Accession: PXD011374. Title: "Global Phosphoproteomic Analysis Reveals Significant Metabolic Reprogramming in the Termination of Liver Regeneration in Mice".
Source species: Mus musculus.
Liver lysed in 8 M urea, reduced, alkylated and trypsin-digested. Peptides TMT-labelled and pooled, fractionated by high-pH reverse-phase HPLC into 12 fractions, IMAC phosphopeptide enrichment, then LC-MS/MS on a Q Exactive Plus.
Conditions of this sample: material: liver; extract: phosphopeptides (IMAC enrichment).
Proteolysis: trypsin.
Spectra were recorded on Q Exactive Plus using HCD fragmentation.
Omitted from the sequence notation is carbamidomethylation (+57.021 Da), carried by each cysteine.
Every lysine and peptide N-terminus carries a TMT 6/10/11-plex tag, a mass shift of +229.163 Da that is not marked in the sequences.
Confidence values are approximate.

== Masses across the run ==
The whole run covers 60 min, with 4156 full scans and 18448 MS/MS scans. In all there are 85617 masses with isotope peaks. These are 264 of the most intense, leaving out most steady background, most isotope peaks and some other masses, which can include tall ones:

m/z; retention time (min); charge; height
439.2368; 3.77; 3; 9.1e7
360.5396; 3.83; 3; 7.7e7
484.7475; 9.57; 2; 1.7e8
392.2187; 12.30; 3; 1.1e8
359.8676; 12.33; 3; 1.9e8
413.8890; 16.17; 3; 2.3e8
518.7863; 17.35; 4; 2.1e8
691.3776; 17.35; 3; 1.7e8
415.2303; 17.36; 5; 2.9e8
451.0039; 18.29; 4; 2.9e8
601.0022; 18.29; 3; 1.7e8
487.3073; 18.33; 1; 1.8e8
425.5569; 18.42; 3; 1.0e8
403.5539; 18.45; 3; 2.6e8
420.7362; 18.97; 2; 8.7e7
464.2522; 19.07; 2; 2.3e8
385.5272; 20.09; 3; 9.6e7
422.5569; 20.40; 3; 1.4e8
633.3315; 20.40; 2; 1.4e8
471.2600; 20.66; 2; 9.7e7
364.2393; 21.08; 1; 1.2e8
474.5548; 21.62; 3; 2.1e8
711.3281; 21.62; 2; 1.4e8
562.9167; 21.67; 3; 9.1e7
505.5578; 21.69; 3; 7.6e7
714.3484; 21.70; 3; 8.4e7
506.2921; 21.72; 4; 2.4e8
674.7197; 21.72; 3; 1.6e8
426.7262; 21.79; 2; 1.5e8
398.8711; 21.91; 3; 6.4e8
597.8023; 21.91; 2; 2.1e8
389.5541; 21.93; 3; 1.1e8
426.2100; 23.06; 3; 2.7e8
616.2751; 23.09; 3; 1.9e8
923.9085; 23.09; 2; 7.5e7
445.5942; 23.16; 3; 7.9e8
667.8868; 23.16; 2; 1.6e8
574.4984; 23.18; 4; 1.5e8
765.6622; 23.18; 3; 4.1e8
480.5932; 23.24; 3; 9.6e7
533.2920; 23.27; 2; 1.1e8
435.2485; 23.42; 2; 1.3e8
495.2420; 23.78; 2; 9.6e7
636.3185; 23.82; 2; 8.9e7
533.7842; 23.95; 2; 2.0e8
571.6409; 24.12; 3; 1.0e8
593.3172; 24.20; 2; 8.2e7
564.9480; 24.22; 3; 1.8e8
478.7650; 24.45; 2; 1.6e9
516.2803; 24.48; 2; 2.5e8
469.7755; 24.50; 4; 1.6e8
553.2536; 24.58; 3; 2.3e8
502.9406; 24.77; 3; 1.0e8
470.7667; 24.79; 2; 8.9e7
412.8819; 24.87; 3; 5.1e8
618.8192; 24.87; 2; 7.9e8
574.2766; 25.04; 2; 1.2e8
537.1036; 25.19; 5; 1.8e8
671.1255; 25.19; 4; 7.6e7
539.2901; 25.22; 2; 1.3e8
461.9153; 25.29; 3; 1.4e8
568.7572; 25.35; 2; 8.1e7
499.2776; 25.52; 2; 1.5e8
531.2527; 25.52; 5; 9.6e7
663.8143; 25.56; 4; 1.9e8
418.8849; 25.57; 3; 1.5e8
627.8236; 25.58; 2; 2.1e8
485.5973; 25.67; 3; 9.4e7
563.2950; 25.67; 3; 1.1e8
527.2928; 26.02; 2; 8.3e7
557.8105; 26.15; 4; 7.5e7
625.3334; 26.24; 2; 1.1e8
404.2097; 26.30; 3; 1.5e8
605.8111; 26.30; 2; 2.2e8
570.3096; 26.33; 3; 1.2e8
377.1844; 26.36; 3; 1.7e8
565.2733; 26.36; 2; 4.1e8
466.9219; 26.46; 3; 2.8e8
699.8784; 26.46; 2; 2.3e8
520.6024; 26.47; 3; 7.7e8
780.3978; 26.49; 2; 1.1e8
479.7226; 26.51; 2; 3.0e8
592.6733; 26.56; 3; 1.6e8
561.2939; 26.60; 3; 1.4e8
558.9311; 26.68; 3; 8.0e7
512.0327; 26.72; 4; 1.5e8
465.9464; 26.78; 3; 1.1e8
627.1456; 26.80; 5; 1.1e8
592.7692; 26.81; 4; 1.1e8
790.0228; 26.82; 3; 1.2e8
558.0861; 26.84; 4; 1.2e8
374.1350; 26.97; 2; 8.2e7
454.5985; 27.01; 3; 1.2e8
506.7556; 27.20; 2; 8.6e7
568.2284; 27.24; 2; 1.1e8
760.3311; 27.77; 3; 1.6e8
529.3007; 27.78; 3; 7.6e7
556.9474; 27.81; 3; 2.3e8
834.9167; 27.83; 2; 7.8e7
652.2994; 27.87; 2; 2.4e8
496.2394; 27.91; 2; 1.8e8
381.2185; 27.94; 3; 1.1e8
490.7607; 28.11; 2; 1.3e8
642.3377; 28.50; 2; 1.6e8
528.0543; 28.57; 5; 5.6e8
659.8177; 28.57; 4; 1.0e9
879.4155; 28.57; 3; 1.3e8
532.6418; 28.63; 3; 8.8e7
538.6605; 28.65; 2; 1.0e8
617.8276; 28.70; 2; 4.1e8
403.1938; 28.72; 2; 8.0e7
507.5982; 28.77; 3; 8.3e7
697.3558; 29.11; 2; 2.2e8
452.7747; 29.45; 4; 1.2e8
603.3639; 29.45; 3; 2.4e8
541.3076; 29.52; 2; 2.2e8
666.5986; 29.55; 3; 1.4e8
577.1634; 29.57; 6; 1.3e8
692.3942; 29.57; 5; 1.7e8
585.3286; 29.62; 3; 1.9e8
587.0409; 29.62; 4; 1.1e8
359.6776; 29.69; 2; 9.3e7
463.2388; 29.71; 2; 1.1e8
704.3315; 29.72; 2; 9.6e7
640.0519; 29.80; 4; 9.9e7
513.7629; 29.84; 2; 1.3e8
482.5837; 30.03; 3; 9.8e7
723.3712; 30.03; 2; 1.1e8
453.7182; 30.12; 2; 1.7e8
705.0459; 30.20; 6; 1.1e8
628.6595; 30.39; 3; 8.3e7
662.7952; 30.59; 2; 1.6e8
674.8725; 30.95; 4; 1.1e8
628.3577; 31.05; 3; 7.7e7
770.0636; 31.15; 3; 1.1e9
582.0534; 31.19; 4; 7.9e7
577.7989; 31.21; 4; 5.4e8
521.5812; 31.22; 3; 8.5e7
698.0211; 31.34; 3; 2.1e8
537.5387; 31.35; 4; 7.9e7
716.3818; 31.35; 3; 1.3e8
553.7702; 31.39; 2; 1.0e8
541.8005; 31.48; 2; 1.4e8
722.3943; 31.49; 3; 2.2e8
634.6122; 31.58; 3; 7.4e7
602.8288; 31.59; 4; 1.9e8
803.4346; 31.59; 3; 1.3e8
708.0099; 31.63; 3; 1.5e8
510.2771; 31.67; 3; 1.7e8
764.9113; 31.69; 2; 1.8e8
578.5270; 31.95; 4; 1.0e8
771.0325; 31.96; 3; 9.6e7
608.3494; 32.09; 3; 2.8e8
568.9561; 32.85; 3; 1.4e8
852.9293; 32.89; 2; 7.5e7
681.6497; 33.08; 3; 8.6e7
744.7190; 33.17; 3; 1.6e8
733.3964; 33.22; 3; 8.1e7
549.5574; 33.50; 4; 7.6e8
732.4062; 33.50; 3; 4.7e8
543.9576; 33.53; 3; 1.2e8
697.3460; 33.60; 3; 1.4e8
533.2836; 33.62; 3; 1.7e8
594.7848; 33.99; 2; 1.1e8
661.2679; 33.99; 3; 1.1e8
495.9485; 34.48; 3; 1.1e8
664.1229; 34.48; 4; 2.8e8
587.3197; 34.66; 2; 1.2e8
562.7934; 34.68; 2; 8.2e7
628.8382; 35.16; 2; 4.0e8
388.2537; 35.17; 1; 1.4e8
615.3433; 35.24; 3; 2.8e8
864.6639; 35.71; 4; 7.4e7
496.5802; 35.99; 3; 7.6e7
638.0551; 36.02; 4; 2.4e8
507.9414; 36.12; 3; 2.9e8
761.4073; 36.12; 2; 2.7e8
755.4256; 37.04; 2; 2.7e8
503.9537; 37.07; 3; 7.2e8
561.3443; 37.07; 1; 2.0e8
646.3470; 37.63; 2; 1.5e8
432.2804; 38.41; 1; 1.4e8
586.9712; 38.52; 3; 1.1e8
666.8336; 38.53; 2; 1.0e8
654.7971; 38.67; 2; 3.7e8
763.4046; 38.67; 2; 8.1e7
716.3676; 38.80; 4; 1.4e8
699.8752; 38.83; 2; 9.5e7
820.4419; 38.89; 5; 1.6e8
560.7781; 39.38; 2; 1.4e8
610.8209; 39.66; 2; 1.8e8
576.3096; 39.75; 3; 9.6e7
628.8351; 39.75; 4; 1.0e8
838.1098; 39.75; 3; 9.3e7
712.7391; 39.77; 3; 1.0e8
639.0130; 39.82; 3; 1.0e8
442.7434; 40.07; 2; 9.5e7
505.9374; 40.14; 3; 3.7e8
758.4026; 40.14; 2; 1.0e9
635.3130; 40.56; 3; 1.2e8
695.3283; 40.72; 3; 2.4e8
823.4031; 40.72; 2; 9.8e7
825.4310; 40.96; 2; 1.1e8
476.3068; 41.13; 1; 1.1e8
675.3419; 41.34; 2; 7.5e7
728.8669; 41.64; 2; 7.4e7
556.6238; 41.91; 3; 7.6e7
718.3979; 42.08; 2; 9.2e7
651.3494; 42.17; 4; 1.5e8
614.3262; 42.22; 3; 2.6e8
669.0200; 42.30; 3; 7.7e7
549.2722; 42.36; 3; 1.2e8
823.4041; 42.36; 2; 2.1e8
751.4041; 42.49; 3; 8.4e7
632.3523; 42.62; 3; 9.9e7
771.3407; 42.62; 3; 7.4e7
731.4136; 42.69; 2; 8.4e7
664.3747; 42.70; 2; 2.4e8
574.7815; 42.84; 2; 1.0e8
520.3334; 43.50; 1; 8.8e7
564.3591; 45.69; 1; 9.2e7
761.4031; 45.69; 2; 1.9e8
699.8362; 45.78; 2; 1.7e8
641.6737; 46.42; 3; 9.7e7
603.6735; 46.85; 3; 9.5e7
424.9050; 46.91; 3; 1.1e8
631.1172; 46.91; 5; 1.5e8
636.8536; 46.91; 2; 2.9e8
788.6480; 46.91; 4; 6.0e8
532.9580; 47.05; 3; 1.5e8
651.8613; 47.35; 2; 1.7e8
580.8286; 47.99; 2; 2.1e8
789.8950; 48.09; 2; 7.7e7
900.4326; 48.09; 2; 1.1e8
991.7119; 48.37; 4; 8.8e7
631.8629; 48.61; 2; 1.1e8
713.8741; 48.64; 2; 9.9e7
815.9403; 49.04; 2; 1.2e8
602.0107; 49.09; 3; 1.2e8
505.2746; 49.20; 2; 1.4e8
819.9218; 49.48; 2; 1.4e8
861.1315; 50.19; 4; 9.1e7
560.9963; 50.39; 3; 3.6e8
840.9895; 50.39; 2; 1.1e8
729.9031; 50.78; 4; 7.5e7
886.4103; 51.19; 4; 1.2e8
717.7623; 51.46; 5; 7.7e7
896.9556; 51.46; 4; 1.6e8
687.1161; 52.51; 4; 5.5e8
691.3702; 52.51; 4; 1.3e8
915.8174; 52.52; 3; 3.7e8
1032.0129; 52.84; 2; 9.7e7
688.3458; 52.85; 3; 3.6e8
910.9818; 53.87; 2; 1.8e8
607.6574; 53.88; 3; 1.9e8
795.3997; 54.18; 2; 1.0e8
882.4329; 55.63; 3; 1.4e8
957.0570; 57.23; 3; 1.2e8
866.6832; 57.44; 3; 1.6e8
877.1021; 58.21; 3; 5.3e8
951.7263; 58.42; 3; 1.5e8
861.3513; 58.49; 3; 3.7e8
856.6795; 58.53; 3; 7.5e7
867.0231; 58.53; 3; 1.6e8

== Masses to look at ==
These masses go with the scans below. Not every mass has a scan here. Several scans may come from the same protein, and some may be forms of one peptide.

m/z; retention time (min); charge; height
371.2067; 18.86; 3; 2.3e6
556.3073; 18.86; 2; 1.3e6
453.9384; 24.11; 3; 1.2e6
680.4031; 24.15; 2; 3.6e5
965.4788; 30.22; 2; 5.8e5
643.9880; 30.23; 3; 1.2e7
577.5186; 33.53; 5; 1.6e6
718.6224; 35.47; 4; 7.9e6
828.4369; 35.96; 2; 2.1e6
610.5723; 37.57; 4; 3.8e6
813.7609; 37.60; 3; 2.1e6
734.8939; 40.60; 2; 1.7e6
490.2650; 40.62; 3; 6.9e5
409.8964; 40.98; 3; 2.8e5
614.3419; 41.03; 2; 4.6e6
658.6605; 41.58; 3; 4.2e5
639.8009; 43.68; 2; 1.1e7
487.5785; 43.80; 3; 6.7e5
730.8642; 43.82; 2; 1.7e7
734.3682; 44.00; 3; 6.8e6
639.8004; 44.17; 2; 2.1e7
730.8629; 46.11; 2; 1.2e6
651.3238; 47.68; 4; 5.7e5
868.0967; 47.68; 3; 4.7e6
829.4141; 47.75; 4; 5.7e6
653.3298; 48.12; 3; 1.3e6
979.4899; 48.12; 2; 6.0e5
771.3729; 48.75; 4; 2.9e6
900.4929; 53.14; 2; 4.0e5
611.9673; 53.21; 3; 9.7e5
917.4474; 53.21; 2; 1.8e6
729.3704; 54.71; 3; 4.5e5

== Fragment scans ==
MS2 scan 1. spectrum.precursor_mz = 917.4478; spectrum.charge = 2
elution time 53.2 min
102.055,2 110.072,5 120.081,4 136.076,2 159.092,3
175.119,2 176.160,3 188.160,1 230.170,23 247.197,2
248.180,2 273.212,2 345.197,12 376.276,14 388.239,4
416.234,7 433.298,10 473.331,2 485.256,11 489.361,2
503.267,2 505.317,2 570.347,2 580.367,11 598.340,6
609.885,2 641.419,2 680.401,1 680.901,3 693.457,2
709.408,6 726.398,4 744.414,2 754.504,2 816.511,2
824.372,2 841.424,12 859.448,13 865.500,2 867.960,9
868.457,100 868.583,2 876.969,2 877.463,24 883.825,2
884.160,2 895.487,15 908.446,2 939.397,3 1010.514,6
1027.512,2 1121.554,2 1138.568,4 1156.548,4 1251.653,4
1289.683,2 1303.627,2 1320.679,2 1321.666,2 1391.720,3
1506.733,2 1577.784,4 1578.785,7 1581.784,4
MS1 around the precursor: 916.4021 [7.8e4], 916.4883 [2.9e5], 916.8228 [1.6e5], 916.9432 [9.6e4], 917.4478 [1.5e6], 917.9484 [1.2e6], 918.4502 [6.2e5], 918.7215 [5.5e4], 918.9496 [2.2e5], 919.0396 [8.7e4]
Potential peptides: {"DAS(ph)LQDWEFGK": "confident, 99%"}
Protein: 182 kDa tankyrase-1-binding protein (Tnks1bp1, P58871)
Marked peaks: 102.055 immonium E, 120.081 immonium F, 159.092 immonium W, 230.170 whole tag, 345.197 b1+, 376.276 y1+, 388.239 a2+, 416.234 b2+, 433.298 y2+, 485.256 b3-H3PO4+, 580.367 y3+, 598.340 b4-H3PO4+, 709.408 y4+, 726.398 b5-H3PO4+, 824.372 b5+, 841.424 b6-H3PO4+, 868.457 prec-H3PO4++, 895.487 y5+, 908.446 prec-H2O++, 939.397 b6+, 1010.514 y6+, 1027.512 b7-H3PO4+, 1121.554 y7-NH3+, 1138.568 y7+, 1156.548 b8-H3PO4+, 1251.653 y8+, 1303.627 b9-H3PO4+, 1320.679 y9-H3PO4+, 1391.720 y10-H3PO4+

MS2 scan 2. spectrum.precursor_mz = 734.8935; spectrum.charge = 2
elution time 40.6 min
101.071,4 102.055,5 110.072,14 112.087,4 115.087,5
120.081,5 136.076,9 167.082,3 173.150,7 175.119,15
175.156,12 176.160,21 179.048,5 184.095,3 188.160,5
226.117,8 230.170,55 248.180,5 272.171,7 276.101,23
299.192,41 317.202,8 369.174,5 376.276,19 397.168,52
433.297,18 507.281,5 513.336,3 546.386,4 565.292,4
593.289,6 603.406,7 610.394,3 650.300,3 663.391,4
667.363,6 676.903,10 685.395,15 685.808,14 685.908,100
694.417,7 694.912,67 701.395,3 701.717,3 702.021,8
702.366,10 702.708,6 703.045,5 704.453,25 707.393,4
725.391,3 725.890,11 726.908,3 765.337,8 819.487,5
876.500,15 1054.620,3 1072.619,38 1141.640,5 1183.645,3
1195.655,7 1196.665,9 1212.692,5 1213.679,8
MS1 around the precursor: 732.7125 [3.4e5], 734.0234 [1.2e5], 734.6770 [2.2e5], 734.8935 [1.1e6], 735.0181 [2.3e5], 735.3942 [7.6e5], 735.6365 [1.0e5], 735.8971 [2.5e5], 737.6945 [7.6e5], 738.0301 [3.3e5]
Potential peptides: {"S(ph)PVGDTGLGK": "confident, 99%"}
Protein: 182 kDa tankyrase-1-binding protein (Tnks1bp1, P58871)
Marked peaks: 230.170 whole tag, 369.174 a1+, 376.276 y1+, 397.168 b1+, 433.297 y2+, 546.386 y3+, 565.292 a3+, 593.289 b3+, 603.406 y4+, 667.363 b5-H3PO4+, 685.908 prec-H3PO4++, 704.453 y5+, 725.890 prec-H2O++, 765.337 b5+, 876.500 y7+, 1072.619 y9+

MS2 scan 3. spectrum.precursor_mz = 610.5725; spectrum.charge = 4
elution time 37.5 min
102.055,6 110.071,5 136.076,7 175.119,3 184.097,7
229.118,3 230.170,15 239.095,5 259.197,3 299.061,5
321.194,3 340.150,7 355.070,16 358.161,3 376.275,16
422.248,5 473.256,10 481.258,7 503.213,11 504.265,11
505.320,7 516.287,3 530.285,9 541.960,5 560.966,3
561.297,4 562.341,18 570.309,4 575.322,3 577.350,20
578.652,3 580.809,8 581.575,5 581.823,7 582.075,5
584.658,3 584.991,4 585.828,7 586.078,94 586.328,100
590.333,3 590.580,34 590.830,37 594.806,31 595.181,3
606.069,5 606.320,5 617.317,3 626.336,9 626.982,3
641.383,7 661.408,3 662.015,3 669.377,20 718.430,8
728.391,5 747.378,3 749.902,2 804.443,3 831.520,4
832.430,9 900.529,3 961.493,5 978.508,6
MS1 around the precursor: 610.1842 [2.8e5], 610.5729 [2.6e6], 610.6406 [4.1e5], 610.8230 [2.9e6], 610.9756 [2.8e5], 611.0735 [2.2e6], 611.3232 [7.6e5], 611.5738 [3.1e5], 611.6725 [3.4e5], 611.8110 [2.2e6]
Potential peptides: {"RLGTGESEEPRS(ph)LGVGEK": "confident, 99%"}
Protein: 182 kDa tankyrase-1-binding protein (Tnks1bp1, P58871)
Marked peaks: 102.055 immonium E, 230.170 whole tag, 376.275 y1+, 422.248 b6++, 481.258 b11+++, 505.320 y2+, 530.285 b8++, 562.341 y3+, 577.350 y9-H3PO4++, 586.078 prec-H3PO4++++, 586.328 prec-H3PO4++++ iso1, 594.806 b9++, 606.069 prec-H2O++++, 606.320 prec-NH3++++, 626.336 y9++, 661.408 y4+, 718.430 y5+, 749.902 y12-H3PO4++, 831.520 y6+, 900.529 y7-H3PO4+, 978.508 y17-H3PO4++

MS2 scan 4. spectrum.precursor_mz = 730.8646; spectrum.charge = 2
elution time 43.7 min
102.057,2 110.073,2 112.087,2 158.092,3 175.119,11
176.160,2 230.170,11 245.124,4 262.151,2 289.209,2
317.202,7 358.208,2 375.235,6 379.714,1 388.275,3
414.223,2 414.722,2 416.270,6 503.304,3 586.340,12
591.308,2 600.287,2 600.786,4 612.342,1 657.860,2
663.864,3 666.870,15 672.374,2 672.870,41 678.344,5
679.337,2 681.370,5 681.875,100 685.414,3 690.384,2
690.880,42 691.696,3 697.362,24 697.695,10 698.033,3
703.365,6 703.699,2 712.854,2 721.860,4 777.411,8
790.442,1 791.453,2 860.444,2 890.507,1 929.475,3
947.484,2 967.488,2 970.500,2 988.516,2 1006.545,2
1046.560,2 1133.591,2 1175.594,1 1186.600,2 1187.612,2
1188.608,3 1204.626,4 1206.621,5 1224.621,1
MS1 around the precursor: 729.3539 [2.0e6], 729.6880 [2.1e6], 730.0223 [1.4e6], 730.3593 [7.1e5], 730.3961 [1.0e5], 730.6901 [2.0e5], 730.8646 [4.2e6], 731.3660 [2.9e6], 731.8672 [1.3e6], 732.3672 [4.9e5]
Potential peptides: {"SVST(ph)VSSELSR": "confident, 98%"}
Protein: Lipid transferase CIDEB (Cideb, O70303)
Marked peaks: 112.087 immonium R-NH3, 158.092 y1-NH3+, 175.119 y1+, 230.170 whole tag, 245.124 y2-NH3+, 262.151 y2+, 289.209 a1+, 317.202 b1+, 358.208 y3-NH3+, 375.235 y3+, 388.275 a2+, 416.270 b2+, 503.304 b3+, 586.340 b4-H3PO4+, 591.308 y5+, 678.344 y6+, 681.875 prec-H3PO4++, 685.414 b5-H3PO4+, 721.860 prec-H2O++, 777.411 y7+, 860.444 y8-H3PO4+, 947.484 y9-H3PO4+, 988.516 b8-H3PO4+

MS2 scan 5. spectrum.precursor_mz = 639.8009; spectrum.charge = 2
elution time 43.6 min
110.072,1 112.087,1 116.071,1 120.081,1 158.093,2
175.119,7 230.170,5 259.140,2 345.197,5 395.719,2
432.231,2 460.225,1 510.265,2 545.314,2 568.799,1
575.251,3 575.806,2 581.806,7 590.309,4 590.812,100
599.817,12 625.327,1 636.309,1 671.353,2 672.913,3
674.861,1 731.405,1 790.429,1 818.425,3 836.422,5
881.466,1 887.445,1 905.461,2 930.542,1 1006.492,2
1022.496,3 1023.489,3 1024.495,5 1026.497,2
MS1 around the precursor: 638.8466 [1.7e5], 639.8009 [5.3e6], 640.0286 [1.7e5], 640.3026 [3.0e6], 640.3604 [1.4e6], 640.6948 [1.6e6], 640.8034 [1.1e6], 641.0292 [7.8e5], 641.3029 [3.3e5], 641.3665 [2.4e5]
Potential peptides: {"DSLGS(ph)FSTR": "confident, 99%"}
Protein: 182 kDa tankyrase-1-binding protein (Tnks1bp1, P58871)
Marked peaks: 112.087 immonium R-NH3, 120.081 immonium F, 158.093 y1-NH3+, 175.119 y1+, 230.170 whole tag, 259.140 y2-NH3+, 345.197 b1+, 432.231 b2+, 510.265 y4+, 545.314 b3+, 590.812 prec-H3PO4++, 636.309 y6-H3PO4+, 671.353 b5-H3PO4+, 818.425 b6-H3PO4+, 836.422 y8-H3PO4+, 905.461 b7-H3PO4+, 1006.492 b8-H3PO4+

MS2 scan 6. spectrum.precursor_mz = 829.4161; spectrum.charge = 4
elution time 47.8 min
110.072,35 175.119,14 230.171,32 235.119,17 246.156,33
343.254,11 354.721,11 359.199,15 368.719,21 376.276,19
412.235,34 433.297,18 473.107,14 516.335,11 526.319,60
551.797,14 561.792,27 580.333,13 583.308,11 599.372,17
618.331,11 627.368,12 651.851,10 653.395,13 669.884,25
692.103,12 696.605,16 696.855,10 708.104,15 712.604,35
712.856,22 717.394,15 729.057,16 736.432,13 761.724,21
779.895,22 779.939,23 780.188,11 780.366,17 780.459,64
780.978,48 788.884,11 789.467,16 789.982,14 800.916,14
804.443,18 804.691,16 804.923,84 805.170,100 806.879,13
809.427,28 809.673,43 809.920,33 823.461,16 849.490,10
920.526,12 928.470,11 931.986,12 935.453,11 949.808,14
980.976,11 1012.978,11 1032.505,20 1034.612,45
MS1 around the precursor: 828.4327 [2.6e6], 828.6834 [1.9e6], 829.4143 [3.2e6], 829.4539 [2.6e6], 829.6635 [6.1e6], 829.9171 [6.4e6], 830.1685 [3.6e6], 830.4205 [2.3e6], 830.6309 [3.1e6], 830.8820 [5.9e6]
Potential peptides: {"LGTGESEEPRS(ph)LGVGEKDWTSSVEAR": "doubtful, 15%", "LGT(ph)GESEEPRSLGVGEKDWTSSVEAR": "doubtful, 10%"}
Protein: 182 kDa tankyrase-1-binding protein (Tnks1bp1, P58871), if the peptide is right
Marked peaks (best match): 175.119 y1+, 230.171 whole tag, 246.156 y2+, 343.254 b1+, 804.923 prec-H3PO4++++, 805.170 prec-H3PO4++++ iso1, 931.986 y15++, 935.453 y8+, 1032.505 b8+

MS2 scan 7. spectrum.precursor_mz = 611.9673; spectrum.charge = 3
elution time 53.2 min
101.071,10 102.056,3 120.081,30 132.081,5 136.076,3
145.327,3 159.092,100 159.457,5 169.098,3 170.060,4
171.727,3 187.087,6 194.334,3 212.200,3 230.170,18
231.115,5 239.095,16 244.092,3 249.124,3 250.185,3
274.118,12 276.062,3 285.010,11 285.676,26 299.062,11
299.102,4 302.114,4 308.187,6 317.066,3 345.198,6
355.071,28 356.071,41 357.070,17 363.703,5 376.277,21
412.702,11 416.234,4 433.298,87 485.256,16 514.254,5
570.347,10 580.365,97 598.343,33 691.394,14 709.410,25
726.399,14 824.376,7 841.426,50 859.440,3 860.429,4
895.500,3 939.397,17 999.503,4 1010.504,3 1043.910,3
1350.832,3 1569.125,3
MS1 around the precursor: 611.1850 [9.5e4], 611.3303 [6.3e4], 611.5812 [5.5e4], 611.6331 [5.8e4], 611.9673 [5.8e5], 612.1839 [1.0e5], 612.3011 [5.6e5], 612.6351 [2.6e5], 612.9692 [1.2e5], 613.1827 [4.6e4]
Same neutral mass as scan 1, at another charge and at about the same time. Recurring here: scan 1's b1+, b2+, b5+, b6+, y1+, y2+, y3+ and y4+.
Potential peptides: {"DAS(ph)LQDWEFGK": "confident, 99%"}
Protein: 182 kDa tankyrase-1-binding protein (Tnks1bp1, P58871)
Marked peaks: 101.071 immonium Q, 102.056 immonium E, 120.081 immonium F, 159.092 immonium W, 230.170 whole tag, 244.092 internal QD, 274.118 internal DW-CO, 302.114 internal DW, 345.198 b1+, 376.277 y1+, 416.234 b2+, 433.298 y2+, 485.256 b3-H3PO4+, 580.365 y3+, 598.343 b4-H3PO4+, 691.394 y4-H2O+, 709.410 y4+, 726.399 b5-H3PO4+, 824.376 b5+, 841.426 b6-H3PO4+, 939.397 b6+

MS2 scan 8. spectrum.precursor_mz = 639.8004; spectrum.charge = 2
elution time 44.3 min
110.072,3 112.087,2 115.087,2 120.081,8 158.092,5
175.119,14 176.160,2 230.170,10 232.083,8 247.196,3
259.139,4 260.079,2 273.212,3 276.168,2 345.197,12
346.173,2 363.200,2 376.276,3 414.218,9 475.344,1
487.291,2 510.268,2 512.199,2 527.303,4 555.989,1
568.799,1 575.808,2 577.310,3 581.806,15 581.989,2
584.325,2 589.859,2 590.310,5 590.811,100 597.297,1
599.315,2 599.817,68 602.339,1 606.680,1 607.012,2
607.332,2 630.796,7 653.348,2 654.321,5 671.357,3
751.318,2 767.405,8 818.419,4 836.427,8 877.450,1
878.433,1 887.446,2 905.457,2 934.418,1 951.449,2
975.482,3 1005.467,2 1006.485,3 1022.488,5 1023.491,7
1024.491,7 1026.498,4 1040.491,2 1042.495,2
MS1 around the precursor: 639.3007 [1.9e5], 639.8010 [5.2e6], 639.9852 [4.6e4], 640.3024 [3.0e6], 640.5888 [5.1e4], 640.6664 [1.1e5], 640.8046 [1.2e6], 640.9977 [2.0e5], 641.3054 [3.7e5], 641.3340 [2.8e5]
Same precursor as scan 5. A modification may sit on another residue here, which would move the fragments between the two sites. Recurring here: scan 5's b1+, y1+ and y4+.
Potential peptides: {"DS(ph)LGSFSTR": "confident, 99%"}
Protein: 182 kDa tankyrase-1-binding protein (Tnks1bp1, P58871)
Marked peaks: 112.087 immonium R-NH3, 120.081 immonium F, 158.092 y1-NH3+, 175.119 y1+, 230.170 whole tag, 259.139 y2-NH3+, 276.168 y2+, 345.197 b1+, 346.173 y3-NH3+, 363.200 y3+, 414.218 b2-H3PO4+, 510.268 y4+, 512.199 b2+, 527.303 b3-H3PO4+, 584.325 b4-H3PO4+, 590.811 prec-H3PO4++, 597.297 y5+, 630.796 prec-H2O++, 654.321 y6+, 671.357 b5-H3PO4+, 751.318 b5-H2O+, 767.405 y7+, 818.419 b6-H3PO4+, 836.427 y8-H3PO4+, 905.457 b7-H3PO4+

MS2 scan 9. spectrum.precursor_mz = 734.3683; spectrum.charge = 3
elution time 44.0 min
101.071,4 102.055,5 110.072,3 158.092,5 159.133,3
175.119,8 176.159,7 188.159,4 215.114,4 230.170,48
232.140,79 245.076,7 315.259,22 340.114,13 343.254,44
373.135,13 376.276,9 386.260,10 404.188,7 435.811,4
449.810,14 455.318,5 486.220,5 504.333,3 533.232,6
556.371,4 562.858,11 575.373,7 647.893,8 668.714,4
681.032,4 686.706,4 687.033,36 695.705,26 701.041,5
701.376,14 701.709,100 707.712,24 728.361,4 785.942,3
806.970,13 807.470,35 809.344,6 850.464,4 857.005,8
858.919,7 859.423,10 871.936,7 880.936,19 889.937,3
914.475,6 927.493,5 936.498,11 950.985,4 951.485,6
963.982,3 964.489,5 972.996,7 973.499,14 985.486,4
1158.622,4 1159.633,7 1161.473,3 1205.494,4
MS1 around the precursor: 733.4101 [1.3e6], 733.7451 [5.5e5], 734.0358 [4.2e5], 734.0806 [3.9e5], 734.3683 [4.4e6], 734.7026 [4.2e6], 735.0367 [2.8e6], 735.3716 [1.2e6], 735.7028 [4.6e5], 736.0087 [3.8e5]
Potential peptides: {"LPTKPETS(ph)FEEGDGR": "leaning, 70%", "LPTKPET(ph)SFEEGDGR": "doubtful, 25%"}
Protein: Liprin-beta-1 (Ppfibp1, Q8C8U0)
Marked peaks (best match): 102.055 immonium E, 158.092 y1-NH3+, 175.119 y1+, 215.114 y2-NH3+, 230.170 whole tag, 232.140 y2+, 315.259 a1+, 343.254 b1+, 404.188 y4+, 449.810 b4++, 455.318 internal KP, 533.232 y5+, 562.858 b6++, 647.893 b8-H3PO4++, 701.709 prec-H3PO4+++, 728.361 prec-H2O+++, 785.942 b10-H3PO4++, 809.344 y7+, 850.464 b11-H3PO4++, 880.936 y14-H3PO4++, 936.498 b13-H3PO4++, 985.486 b13++

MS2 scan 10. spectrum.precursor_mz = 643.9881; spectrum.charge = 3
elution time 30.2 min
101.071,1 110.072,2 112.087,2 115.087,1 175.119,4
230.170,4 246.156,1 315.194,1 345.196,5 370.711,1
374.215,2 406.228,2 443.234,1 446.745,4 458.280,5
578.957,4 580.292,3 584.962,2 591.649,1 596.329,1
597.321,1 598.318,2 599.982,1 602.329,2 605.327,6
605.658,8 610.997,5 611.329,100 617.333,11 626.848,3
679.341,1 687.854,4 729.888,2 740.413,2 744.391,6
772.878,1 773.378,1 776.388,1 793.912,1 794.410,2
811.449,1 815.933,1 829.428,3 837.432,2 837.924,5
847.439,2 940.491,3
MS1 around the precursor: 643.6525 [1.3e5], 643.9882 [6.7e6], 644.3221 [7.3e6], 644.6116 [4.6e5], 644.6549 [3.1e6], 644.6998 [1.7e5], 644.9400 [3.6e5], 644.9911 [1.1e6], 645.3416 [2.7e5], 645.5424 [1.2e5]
Potential peptides: {"DLPGQAEVGRHS(ph)QAR": "confident, 99%"}
Protein: 182 kDa tankyrase-1-binding protein (Tnks1bp1, P58871)
Marked peaks: 101.071 immonium Q, 110.072 immonium H, 112.087 immonium R-NH3, 175.119 y1+, 230.170 whole tag, 246.156 y2+, 345.196 b1+, 374.215 y3+, 443.234 y4-H3PO4+, 446.745 y8-H3PO4++, 458.280 b2+, 580.292 y5-H3PO4+, 611.329 prec-H3PO4+++, 626.848 b10++, 687.854 y13-H3PO4++, 729.888 b12-H3PO4++, 740.413 b5+, 744.391 y14-H3PO4++, 793.912 b13-H3PO4++, 794.410 b13-H3PO4++ iso1, 811.449 b6+, 829.428 b14-H3PO4++, 940.491 b7+

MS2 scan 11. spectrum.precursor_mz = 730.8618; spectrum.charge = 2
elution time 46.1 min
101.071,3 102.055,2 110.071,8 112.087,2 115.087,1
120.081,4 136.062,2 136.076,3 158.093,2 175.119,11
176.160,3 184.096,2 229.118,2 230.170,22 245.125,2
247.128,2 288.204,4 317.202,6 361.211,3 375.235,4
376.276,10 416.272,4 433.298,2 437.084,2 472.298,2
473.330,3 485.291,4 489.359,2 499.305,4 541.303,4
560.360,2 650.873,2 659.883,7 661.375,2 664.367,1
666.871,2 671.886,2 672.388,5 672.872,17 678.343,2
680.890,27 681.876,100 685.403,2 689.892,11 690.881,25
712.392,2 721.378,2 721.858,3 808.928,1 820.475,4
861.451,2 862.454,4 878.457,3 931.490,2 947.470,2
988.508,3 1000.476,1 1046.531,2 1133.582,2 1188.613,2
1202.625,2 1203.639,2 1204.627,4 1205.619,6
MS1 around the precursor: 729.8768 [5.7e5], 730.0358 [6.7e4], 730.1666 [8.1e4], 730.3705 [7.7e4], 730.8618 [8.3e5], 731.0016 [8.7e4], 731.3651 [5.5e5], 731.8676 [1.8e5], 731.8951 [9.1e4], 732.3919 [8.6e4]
Same precursor as scan 4, but 2 min later. A modification may sit on another residue here, which would move the fragments between the two sites. The peaks in common include that scan's b1+, b2+, y1+, y3+ and y6+.
Potential peptides: {"SVS(ph)TVSSELSR": "confident, 98%"}
Protein: Lipid transferase CIDEB (Cideb, O70303)
Marked peaks: 102.055 immonium E, 112.087 immonium R-NH3, 158.093 y1-NH3+, 175.119 y1+, 230.170 whole tag, 245.125 y2-NH3+, 317.202 b1+, 375.235 y3+, 416.272 b2+, 485.291 b3-H3PO4+, 678.343 y6+, 681.876 prec-H3PO4++, 685.403 b5-H3PO4+, 721.858 prec-H2O++, 878.457 y8+, 988.508 b8-H3PO4+

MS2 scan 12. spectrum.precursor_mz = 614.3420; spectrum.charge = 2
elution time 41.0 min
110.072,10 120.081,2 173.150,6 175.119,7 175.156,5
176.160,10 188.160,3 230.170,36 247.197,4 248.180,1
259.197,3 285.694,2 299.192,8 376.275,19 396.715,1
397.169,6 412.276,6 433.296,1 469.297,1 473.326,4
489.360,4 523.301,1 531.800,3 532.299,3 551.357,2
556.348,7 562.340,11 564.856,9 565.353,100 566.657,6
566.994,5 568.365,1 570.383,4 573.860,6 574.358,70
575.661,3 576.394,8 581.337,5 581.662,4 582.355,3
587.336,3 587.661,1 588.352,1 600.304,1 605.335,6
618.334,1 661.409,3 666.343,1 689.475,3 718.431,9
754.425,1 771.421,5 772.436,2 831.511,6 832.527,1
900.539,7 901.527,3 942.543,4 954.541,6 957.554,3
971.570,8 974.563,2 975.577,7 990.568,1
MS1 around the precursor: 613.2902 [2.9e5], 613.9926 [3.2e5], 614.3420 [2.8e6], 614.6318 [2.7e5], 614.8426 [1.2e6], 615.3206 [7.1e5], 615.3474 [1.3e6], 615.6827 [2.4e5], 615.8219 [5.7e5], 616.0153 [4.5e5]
Relative to scan 3, the neutral mass is about 1211.59 Da lighter. Shared peaks include that scan's y1+, y3+, y4+, y5+ and y6+.
Potential peptides: {"S(ph)LGVGEK": "confident, 99%"}
Protein: 182 kDa tankyrase-1-binding protein (Tnks1bp1, P58871)
Marked peaks: 230.170 whole tag, 376.275 y1+, 397.169 b1+, 412.276 b2-H3PO4+, 469.297 b3-H3PO4+, 562.340 y3+, 565.353 prec-H3PO4++, 568.365 b4-H3PO4+, 605.335 prec-H2O++, 661.409 y4+, 666.343 b4+, 718.431 y5+, 754.425 b6-H3PO4+, 831.511 y6+

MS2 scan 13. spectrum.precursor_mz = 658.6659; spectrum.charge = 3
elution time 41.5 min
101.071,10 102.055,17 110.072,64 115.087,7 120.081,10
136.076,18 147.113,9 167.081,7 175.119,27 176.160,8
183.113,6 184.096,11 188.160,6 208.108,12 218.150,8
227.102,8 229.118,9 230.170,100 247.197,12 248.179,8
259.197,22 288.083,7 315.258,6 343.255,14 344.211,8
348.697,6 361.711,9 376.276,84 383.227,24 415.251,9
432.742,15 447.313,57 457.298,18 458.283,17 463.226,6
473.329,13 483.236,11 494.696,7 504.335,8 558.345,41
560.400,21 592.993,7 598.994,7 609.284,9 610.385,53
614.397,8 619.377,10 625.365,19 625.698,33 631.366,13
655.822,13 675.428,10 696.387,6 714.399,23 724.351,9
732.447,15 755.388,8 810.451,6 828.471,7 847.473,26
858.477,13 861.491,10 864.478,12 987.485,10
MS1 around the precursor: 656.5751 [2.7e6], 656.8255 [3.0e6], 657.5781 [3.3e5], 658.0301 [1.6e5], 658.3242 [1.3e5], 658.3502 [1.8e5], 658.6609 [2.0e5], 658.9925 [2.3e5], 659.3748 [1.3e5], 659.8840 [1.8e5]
Potential peptides: {"NLTS(ph)SPAM(ox)N(deam)GDLAK": "tentative, 55%", "NLTSS(ph)PAM(ox)NGDLAK with an M+1 precursor": "doubtful, 30%", "NLTS(ph)SPAM(ox)NGDLAK with an M+1 precursor": "doubtful, 5%"}
Protein: 182 kDa tankyrase-1-binding protein (Tnks1bp1, P58871)
Marked peaks (best match): 230.170 whole tag, 288.083 internal N(deam)GD, 344.211 b1+, 376.276 y1+, 447.313 y2+, 457.298 b2+, 558.345 b3+, 560.400 y3+, 675.428 y4+, 714.399 b5-H3PO4+, 732.447 y5+, 847.473 y6+, 987.485 prec++

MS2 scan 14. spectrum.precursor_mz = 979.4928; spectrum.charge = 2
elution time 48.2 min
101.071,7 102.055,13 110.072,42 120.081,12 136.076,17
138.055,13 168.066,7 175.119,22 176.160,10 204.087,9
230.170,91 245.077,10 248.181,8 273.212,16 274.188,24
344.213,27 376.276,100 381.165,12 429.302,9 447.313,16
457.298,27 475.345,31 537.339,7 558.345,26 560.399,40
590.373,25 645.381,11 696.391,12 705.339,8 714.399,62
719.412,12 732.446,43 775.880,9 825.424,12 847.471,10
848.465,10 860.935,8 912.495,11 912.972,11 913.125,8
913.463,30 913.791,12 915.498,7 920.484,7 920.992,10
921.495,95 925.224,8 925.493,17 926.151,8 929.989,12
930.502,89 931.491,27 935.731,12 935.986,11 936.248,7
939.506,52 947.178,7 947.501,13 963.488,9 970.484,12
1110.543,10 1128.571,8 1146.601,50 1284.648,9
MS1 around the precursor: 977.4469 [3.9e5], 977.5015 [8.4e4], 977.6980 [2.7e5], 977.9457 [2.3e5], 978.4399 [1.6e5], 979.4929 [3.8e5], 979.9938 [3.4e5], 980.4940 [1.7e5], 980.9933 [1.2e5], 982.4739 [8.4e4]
Potential peptides: {"NLTSS(ph)PAMN(deam)GDLAK": "fairly confident, 90%"}
Protein: 182 kDa tankyrase-1-binding protein (Tnks1bp1, P58871)
Marked peaks: 230.170 whole tag, 344.213 b1+, 376.276 y1+, 429.302 a2+, 447.313 y2+, 457.298 b2+, 558.345 b3+, 560.399 y3+, 645.381 b4+, 714.399 b5-H3PO4+, 732.446 y5+, 847.471 y6+, 930.502 prec-H3PO4++, 970.484 prec-H2O++, 1146.601 y9+

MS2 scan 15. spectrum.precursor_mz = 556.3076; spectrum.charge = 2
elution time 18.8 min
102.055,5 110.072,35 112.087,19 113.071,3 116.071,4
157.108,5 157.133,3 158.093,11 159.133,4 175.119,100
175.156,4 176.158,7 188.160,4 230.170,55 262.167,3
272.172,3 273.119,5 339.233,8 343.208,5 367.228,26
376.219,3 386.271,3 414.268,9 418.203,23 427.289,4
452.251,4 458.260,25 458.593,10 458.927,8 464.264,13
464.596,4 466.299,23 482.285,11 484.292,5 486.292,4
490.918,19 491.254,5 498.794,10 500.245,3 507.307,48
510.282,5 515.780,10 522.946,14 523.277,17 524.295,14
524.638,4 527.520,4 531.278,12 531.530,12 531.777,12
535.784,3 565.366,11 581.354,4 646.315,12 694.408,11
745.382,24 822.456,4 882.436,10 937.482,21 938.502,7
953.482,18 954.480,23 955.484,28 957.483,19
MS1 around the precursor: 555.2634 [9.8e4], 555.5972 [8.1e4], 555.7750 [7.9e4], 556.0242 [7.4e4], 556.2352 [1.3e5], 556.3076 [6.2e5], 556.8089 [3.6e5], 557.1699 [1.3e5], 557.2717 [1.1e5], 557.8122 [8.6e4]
Potential peptides: {"HVVEGADR": "confident, 99%"}
Protein: Lipid transferase CIDEB (Cideb, O70303)
Marked peaks: 102.055 immonium E, 110.072 immonium H, 112.087 immonium R-NH3, 157.108 y1-H2O+, 158.093 y1-NH3+, 175.119 y1+, 230.170 whole tag, 273.119 y2-NH3+, 339.233 a1+, 367.228 b1+, 376.219 b5++, 418.203 y4+, 466.299 b2+, 565.366 b3+, 646.315 y6+, 694.408 b4+, 745.382 y7+

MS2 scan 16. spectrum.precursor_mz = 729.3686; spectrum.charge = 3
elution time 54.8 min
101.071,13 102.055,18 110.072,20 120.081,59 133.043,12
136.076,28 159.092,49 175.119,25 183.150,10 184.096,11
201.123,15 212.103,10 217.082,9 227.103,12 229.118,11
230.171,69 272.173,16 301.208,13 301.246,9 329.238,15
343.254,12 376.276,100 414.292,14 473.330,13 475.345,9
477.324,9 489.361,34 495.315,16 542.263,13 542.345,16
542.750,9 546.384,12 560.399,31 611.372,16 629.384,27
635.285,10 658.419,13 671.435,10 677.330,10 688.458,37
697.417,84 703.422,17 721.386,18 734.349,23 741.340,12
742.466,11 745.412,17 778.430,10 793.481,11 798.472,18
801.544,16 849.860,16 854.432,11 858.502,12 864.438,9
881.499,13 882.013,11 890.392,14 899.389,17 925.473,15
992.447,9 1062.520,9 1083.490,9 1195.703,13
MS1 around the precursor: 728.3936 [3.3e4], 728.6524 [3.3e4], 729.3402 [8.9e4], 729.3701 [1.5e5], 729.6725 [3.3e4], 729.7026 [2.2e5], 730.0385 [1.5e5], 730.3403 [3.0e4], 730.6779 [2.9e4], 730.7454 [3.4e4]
Potential peptides: {"SSGSEGSS(ph)PNWLQALK": "leaning, 75%", "SSGSEGS(ph)SPNWLQALK": "doubtful, 20%"}
Protein: 182 kDa tankyrase-1-binding protein (Tnks1bp1, P58871)
Marked peaks (best match): 101.071 immonium Q, 102.055 immonium E, 159.092 immonium W, 230.171 whole tag, 376.276 y1+, 489.361 y2+, 560.399 y3+, 671.435 y4-NH3+, 677.330 b5+, 688.458 y4+, 734.349 b6+, 801.544 y5+, 854.432 y13-H2O++

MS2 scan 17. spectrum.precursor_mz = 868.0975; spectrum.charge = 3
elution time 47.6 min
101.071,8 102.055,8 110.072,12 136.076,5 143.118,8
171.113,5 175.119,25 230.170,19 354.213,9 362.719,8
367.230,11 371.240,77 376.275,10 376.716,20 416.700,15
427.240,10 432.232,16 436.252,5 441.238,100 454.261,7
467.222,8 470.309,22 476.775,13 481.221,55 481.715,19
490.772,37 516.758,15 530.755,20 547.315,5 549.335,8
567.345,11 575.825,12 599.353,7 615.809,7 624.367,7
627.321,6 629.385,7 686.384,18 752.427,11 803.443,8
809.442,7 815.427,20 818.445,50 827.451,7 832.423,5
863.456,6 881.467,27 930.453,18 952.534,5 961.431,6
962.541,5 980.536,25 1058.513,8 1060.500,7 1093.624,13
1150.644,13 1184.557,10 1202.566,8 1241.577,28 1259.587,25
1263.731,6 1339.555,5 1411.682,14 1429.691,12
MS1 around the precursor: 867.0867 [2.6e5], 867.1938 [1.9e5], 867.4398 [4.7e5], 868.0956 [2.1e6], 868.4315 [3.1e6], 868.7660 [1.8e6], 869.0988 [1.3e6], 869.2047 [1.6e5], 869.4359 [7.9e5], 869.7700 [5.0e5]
Potential peptides: {"HSLGQEVIGIGGS(ph)QDESEVPVR": "confident, 99%"}
Protein: 182 kDa tankyrase-1-binding protein (Tnks1bp1, P58871)
Marked peaks: 101.071 immonium Q, 102.055 immonium E, 110.072 immonium H, 143.118 internal LG-CO, 171.113 internal LG, 175.119 y1+, 230.170 whole tag, 354.213 y3-NH3+, 367.230 b1+, 371.240 y3+, 376.716 b5++, 432.232 b6-H2O++, 436.252 b2-H2O+, 441.238 b6++, 454.261 b2+, 470.309 y4+, 490.772 b7++, 547.315 b8++, 549.335 b3-H2O+, 567.345 b3+, 575.825 b9++, 599.353 y5+, 624.367 b4+, 686.384 y6+, 752.427 b5+, 815.427 y7+, 863.456 b6-H2O+, 881.467 b6+, 930.453 y8+, 980.536 b7+, 1058.513 y9+, 1093.624 b8+, 1150.644 b9+, 1184.557 y11-H3PO4+, 1241.577 y12-H3PO4+, 1263.731 b10+, 1339.555 y12+, 1411.682 y14-H3PO4+

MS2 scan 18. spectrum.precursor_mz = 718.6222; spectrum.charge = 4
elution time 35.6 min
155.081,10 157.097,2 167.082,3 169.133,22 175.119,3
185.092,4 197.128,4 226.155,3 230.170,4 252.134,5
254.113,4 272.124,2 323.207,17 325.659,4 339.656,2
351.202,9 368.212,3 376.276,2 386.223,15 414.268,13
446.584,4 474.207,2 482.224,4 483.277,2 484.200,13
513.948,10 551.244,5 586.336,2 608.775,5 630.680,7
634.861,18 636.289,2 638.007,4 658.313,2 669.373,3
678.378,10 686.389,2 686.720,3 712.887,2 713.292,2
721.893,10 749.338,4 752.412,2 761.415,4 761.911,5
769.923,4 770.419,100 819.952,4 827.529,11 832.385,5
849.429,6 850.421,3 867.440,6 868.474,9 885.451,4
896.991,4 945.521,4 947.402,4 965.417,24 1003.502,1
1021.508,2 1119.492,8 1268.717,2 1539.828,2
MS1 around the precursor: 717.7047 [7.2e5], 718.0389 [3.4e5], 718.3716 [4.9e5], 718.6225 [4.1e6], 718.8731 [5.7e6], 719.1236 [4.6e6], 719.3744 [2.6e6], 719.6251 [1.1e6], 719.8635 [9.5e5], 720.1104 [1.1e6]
Potential peptides: {"GSQGTSPFPM(ox)SPPSPDS(ph)RKK": "doubtful, 35%"}
Protein: Liprin-beta-1 (Ppfibp1, Q8C8U0), if the peptide is right
Marked peaks: 230.170 whole tag, 376.276 y1+, 586.336 y5++, 634.861 y6++, 669.373 y7-H2O++, 678.378 y7++, 1268.717 y6+

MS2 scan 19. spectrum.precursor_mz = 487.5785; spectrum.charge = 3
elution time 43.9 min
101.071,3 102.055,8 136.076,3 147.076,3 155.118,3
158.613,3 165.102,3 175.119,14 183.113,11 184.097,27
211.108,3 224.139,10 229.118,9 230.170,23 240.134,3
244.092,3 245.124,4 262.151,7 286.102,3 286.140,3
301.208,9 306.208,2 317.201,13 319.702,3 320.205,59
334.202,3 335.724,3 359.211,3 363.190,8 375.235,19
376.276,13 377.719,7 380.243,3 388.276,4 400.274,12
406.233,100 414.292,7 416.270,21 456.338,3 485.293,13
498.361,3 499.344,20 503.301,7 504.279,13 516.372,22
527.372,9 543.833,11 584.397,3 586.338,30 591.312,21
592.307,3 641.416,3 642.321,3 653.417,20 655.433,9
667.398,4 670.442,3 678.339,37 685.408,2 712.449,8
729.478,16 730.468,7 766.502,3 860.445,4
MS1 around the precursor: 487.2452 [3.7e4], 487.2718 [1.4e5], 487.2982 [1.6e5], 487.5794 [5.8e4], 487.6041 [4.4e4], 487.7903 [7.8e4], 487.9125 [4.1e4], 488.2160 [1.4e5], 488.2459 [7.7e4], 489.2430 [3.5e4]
Same neutral mass as scan 4, in a different charge state and at about the same time. The peaks in common include scan 4's b1+, b2+, b3+, y1+, y2+, y3+, y5+ and y6+.
Potential peptides: {"SVST(ph)VSSELSR": "fairly confident, 85%", "SVS(ph)TVSSELSR": "doubtful, 10%"}
Protein: Lipid transferase CIDEB (Cideb, O70303)
Marked peaks (best match): 102.055 immonium E, 175.119 y1+, 230.170 whole tag, 245.124 y2-NH3+, 262.151 y2+, 317.201 b1+, 375.235 y3+, 388.276 a2+, 416.270 b2+, 485.293 b3-H2O+, 503.301 b3+, 504.279 y4+, 586.338 b4-H3PO4+, 591.312 y5+, 678.339 y6+, 685.408 b5-H3PO4+, 860.445 y8-H3PO4+

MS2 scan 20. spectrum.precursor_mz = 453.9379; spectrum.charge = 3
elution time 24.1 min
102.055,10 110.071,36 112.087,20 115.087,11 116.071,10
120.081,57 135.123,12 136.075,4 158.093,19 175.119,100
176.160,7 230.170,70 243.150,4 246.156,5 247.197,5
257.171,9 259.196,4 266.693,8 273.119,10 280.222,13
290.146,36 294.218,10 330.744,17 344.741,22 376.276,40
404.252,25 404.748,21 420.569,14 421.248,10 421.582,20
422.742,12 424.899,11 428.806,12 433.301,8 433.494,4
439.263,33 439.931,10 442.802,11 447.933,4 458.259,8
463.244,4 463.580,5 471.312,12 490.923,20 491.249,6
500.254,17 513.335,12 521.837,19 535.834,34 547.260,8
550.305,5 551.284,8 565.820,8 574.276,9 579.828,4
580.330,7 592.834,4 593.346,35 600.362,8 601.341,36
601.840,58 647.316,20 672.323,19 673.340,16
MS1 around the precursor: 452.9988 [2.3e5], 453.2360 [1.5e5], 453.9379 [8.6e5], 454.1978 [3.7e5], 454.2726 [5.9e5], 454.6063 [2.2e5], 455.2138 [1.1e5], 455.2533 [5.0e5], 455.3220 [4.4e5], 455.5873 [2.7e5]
Potential peptides: {"KTPVGEDR": "confident, 99%"}
Protein: 182 kDa tankyrase-1-binding protein (Tnks1bp1, P58871)
Marked peaks: 102.055 immonium E, 112.087 immonium R-NH3, 158.093 y1-NH3+, 175.119 y1+, 230.170 whole tag, 273.119 y2-NH3+, 290.146 y2+, 294.218 b1++, 344.741 b2++, 442.802 b4++, 447.933 prec-H2O+++, 471.312 b5++, 535.834 b6++, 593.346 b7++

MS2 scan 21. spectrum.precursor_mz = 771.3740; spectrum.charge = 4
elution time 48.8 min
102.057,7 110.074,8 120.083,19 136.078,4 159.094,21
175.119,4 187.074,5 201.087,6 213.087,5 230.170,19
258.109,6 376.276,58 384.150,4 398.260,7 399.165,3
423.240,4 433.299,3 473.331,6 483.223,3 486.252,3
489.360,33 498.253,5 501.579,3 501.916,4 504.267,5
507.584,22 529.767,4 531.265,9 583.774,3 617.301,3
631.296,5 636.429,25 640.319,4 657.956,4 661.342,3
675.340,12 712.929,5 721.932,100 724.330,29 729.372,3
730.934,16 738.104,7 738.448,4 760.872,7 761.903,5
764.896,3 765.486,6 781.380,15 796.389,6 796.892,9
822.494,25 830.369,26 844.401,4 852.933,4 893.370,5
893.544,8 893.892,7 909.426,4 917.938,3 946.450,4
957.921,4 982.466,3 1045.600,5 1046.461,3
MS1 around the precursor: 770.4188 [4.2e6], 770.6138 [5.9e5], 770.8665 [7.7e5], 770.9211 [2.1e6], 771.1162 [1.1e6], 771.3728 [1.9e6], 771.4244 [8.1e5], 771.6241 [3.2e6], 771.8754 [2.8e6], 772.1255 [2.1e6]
Potential peptides: {"HSQARES(ph)GVGEPDWSGAEAGEFLK": "leaning, 65%", "HS(ph)QARESGVGEPDWSGAEAGEFLK": "doubtful, 35%"}
Protein: 182 kDa tankyrase-1-binding protein (Tnks1bp1, P58871)
Marked peaks (best match): 110.074 immonium H, 120.083 immonium F, 159.094 immonium W, 201.087 internal AE, 213.087 internal PD, 230.170 whole tag, 258.109 internal GAE, 376.276 y1+, 399.165 internal PDW, 483.223 b11+++, 489.360 y2+, 504.267 b7-H3PO4++, 631.296 b9++, 636.429 y3+, 675.340 b11-H3PO4++, 724.330 b11++, 781.380 b13-H3PO4++, 822.494 y5+, 830.369 b13++, 917.938 b15-H3PO4++, 946.450 b16-H3PO4++, 957.921 b15-H2O++

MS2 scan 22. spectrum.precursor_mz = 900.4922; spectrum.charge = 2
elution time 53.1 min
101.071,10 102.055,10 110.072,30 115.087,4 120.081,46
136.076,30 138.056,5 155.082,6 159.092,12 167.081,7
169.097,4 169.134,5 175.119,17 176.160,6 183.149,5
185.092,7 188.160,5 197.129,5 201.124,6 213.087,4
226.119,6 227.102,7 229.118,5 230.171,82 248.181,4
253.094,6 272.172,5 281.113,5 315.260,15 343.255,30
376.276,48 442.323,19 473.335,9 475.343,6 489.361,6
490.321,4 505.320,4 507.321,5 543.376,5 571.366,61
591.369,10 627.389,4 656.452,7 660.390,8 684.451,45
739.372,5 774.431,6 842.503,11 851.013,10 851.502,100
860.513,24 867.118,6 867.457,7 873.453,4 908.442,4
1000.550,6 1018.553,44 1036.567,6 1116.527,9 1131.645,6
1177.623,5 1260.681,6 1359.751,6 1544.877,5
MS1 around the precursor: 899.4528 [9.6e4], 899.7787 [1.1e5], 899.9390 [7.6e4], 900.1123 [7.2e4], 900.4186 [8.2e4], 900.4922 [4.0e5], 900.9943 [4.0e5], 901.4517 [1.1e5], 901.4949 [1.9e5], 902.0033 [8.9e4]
Potential peptides: {"IVEIPFNS(ph)TNK": "confident, 98%"}
Protein: Sodium/potassium-transporting ATPase subunit alpha-1 (Atp1a1, Q8VDN2)
Marked peaks: 102.055 immonium E, 120.081 immonium F, 201.124 internal VE-CO, 229.118 internal VE, 230.171 whole tag, 315.260 a1+, 343.255 b1+, 376.276 y1+, 442.323 b2+, 490.321 y2+, 543.376 a3+, 571.366 b3+, 591.369 y3+, 656.452 a4+, 660.390 y4-H3PO4+, 684.451 b4+, 774.431 y5-H3PO4+, 851.502 prec-H3PO4++, 1018.553 y7-H3PO4+, 1116.527 y7+, 1131.645 y8-H3PO4+, 1260.681 y9-H3PO4+, 1359.751 y10-H3PO4+

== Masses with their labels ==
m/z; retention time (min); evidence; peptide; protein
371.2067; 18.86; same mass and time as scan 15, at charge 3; HVVEGADR; Cideb
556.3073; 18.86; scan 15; HVVEGADR; Cideb
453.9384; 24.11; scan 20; KTPVGEDR; Tnks1bp1
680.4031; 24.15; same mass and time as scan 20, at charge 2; KTPVGEDR; Tnks1bp1
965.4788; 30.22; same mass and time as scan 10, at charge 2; DLPGQAEVGRHS(ph)QAR; Tnks1bp1
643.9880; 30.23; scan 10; DLPGQAEVGRHS(ph)QAR; Tnks1bp1
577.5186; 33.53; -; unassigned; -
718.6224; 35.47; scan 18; GSQGTSPFPM(ox)SPPSPDS(ph)RKK (only a guess); Ppfibp1, if the peptide is right
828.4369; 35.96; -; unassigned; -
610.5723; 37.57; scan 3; RLGTGESEEPRS(ph)LGVGEK; Tnks1bp1
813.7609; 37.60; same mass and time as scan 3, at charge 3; RLGTGESEEPRS(ph)LGVGEK; Tnks1bp1
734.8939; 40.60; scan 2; S(ph)PVGDTGLGK; Tnks1bp1
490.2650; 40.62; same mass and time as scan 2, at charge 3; S(ph)PVGDTGLGK; Tnks1bp1
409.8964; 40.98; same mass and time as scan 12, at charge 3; S(ph)LGVGEK; Tnks1bp1
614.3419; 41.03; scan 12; S(ph)LGVGEK; Tnks1bp1
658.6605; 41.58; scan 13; NLTS(ph)SPAM(ox)N(deam)GDLAK (modification uncertain); Tnks1bp1
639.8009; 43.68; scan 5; DSLGS(ph)FSTR; Tnks1bp1
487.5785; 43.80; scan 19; SVST(ph)VSSELSR (site uncertain); Cideb
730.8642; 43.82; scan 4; SVST(ph)VSSELSR; Cideb
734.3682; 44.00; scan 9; LPTKPETS(ph)FEEGDGR (site uncertain); Ppfibp1
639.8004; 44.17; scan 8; DS(ph)LGSFSTR; Tnks1bp1
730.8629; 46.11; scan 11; SVS(ph)TVSSELSR; Cideb
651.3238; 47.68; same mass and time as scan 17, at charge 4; HSLGQEVIGIGGS(ph)QDESEVPVR; Tnks1bp1
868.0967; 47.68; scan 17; HSLGQEVIGIGGS(ph)QDESEVPVR; Tnks1bp1
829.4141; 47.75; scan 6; LGTGESEEPRS(ph)LGVGEKDWTSSVEAR (only a guess); Tnks1bp1, if the peptide is right
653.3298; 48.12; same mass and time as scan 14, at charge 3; NLTSS(ph)PAMN(deam)GDLAK; Tnks1bp1
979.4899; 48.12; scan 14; NLTSS(ph)PAMN(deam)GDLAK; Tnks1bp1
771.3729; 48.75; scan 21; HSQARES(ph)GVGEPDWSGAEAGEFLK (site uncertain); Tnks1bp1
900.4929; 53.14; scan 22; IVEIPFNS(ph)TNK; Atp1a1
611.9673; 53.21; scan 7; DAS(ph)LQDWEFGK; Tnks1bp1
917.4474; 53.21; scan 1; DAS(ph)LQDWEFGK; Tnks1bp1
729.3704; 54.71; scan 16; SSGSEGSS(ph)PNWLQALK (site uncertain); Tnks1bp1

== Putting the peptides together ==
- Scans 1, 2, 3, 5, 7, 8, 10, 12, 13, 14, 16, 17, 20 and 21: 11 peptides of 182 kDa tankyrase-1-binding protein (Tnks1bp1, P58871). These scans cover residues 243-256, 763-772, 795-816, 865-884, 994-1001, 1201-1218, 1230-1263 and 1699-1714 of its 1720 residues. Scan 6 may belong here too.
- Scans 4, 11, 15 and 19: 2 peptides of Lipid transferase CIDEB (Cideb, O70303). These scans cover residues 15-25 and 201-208 of its 219 residues.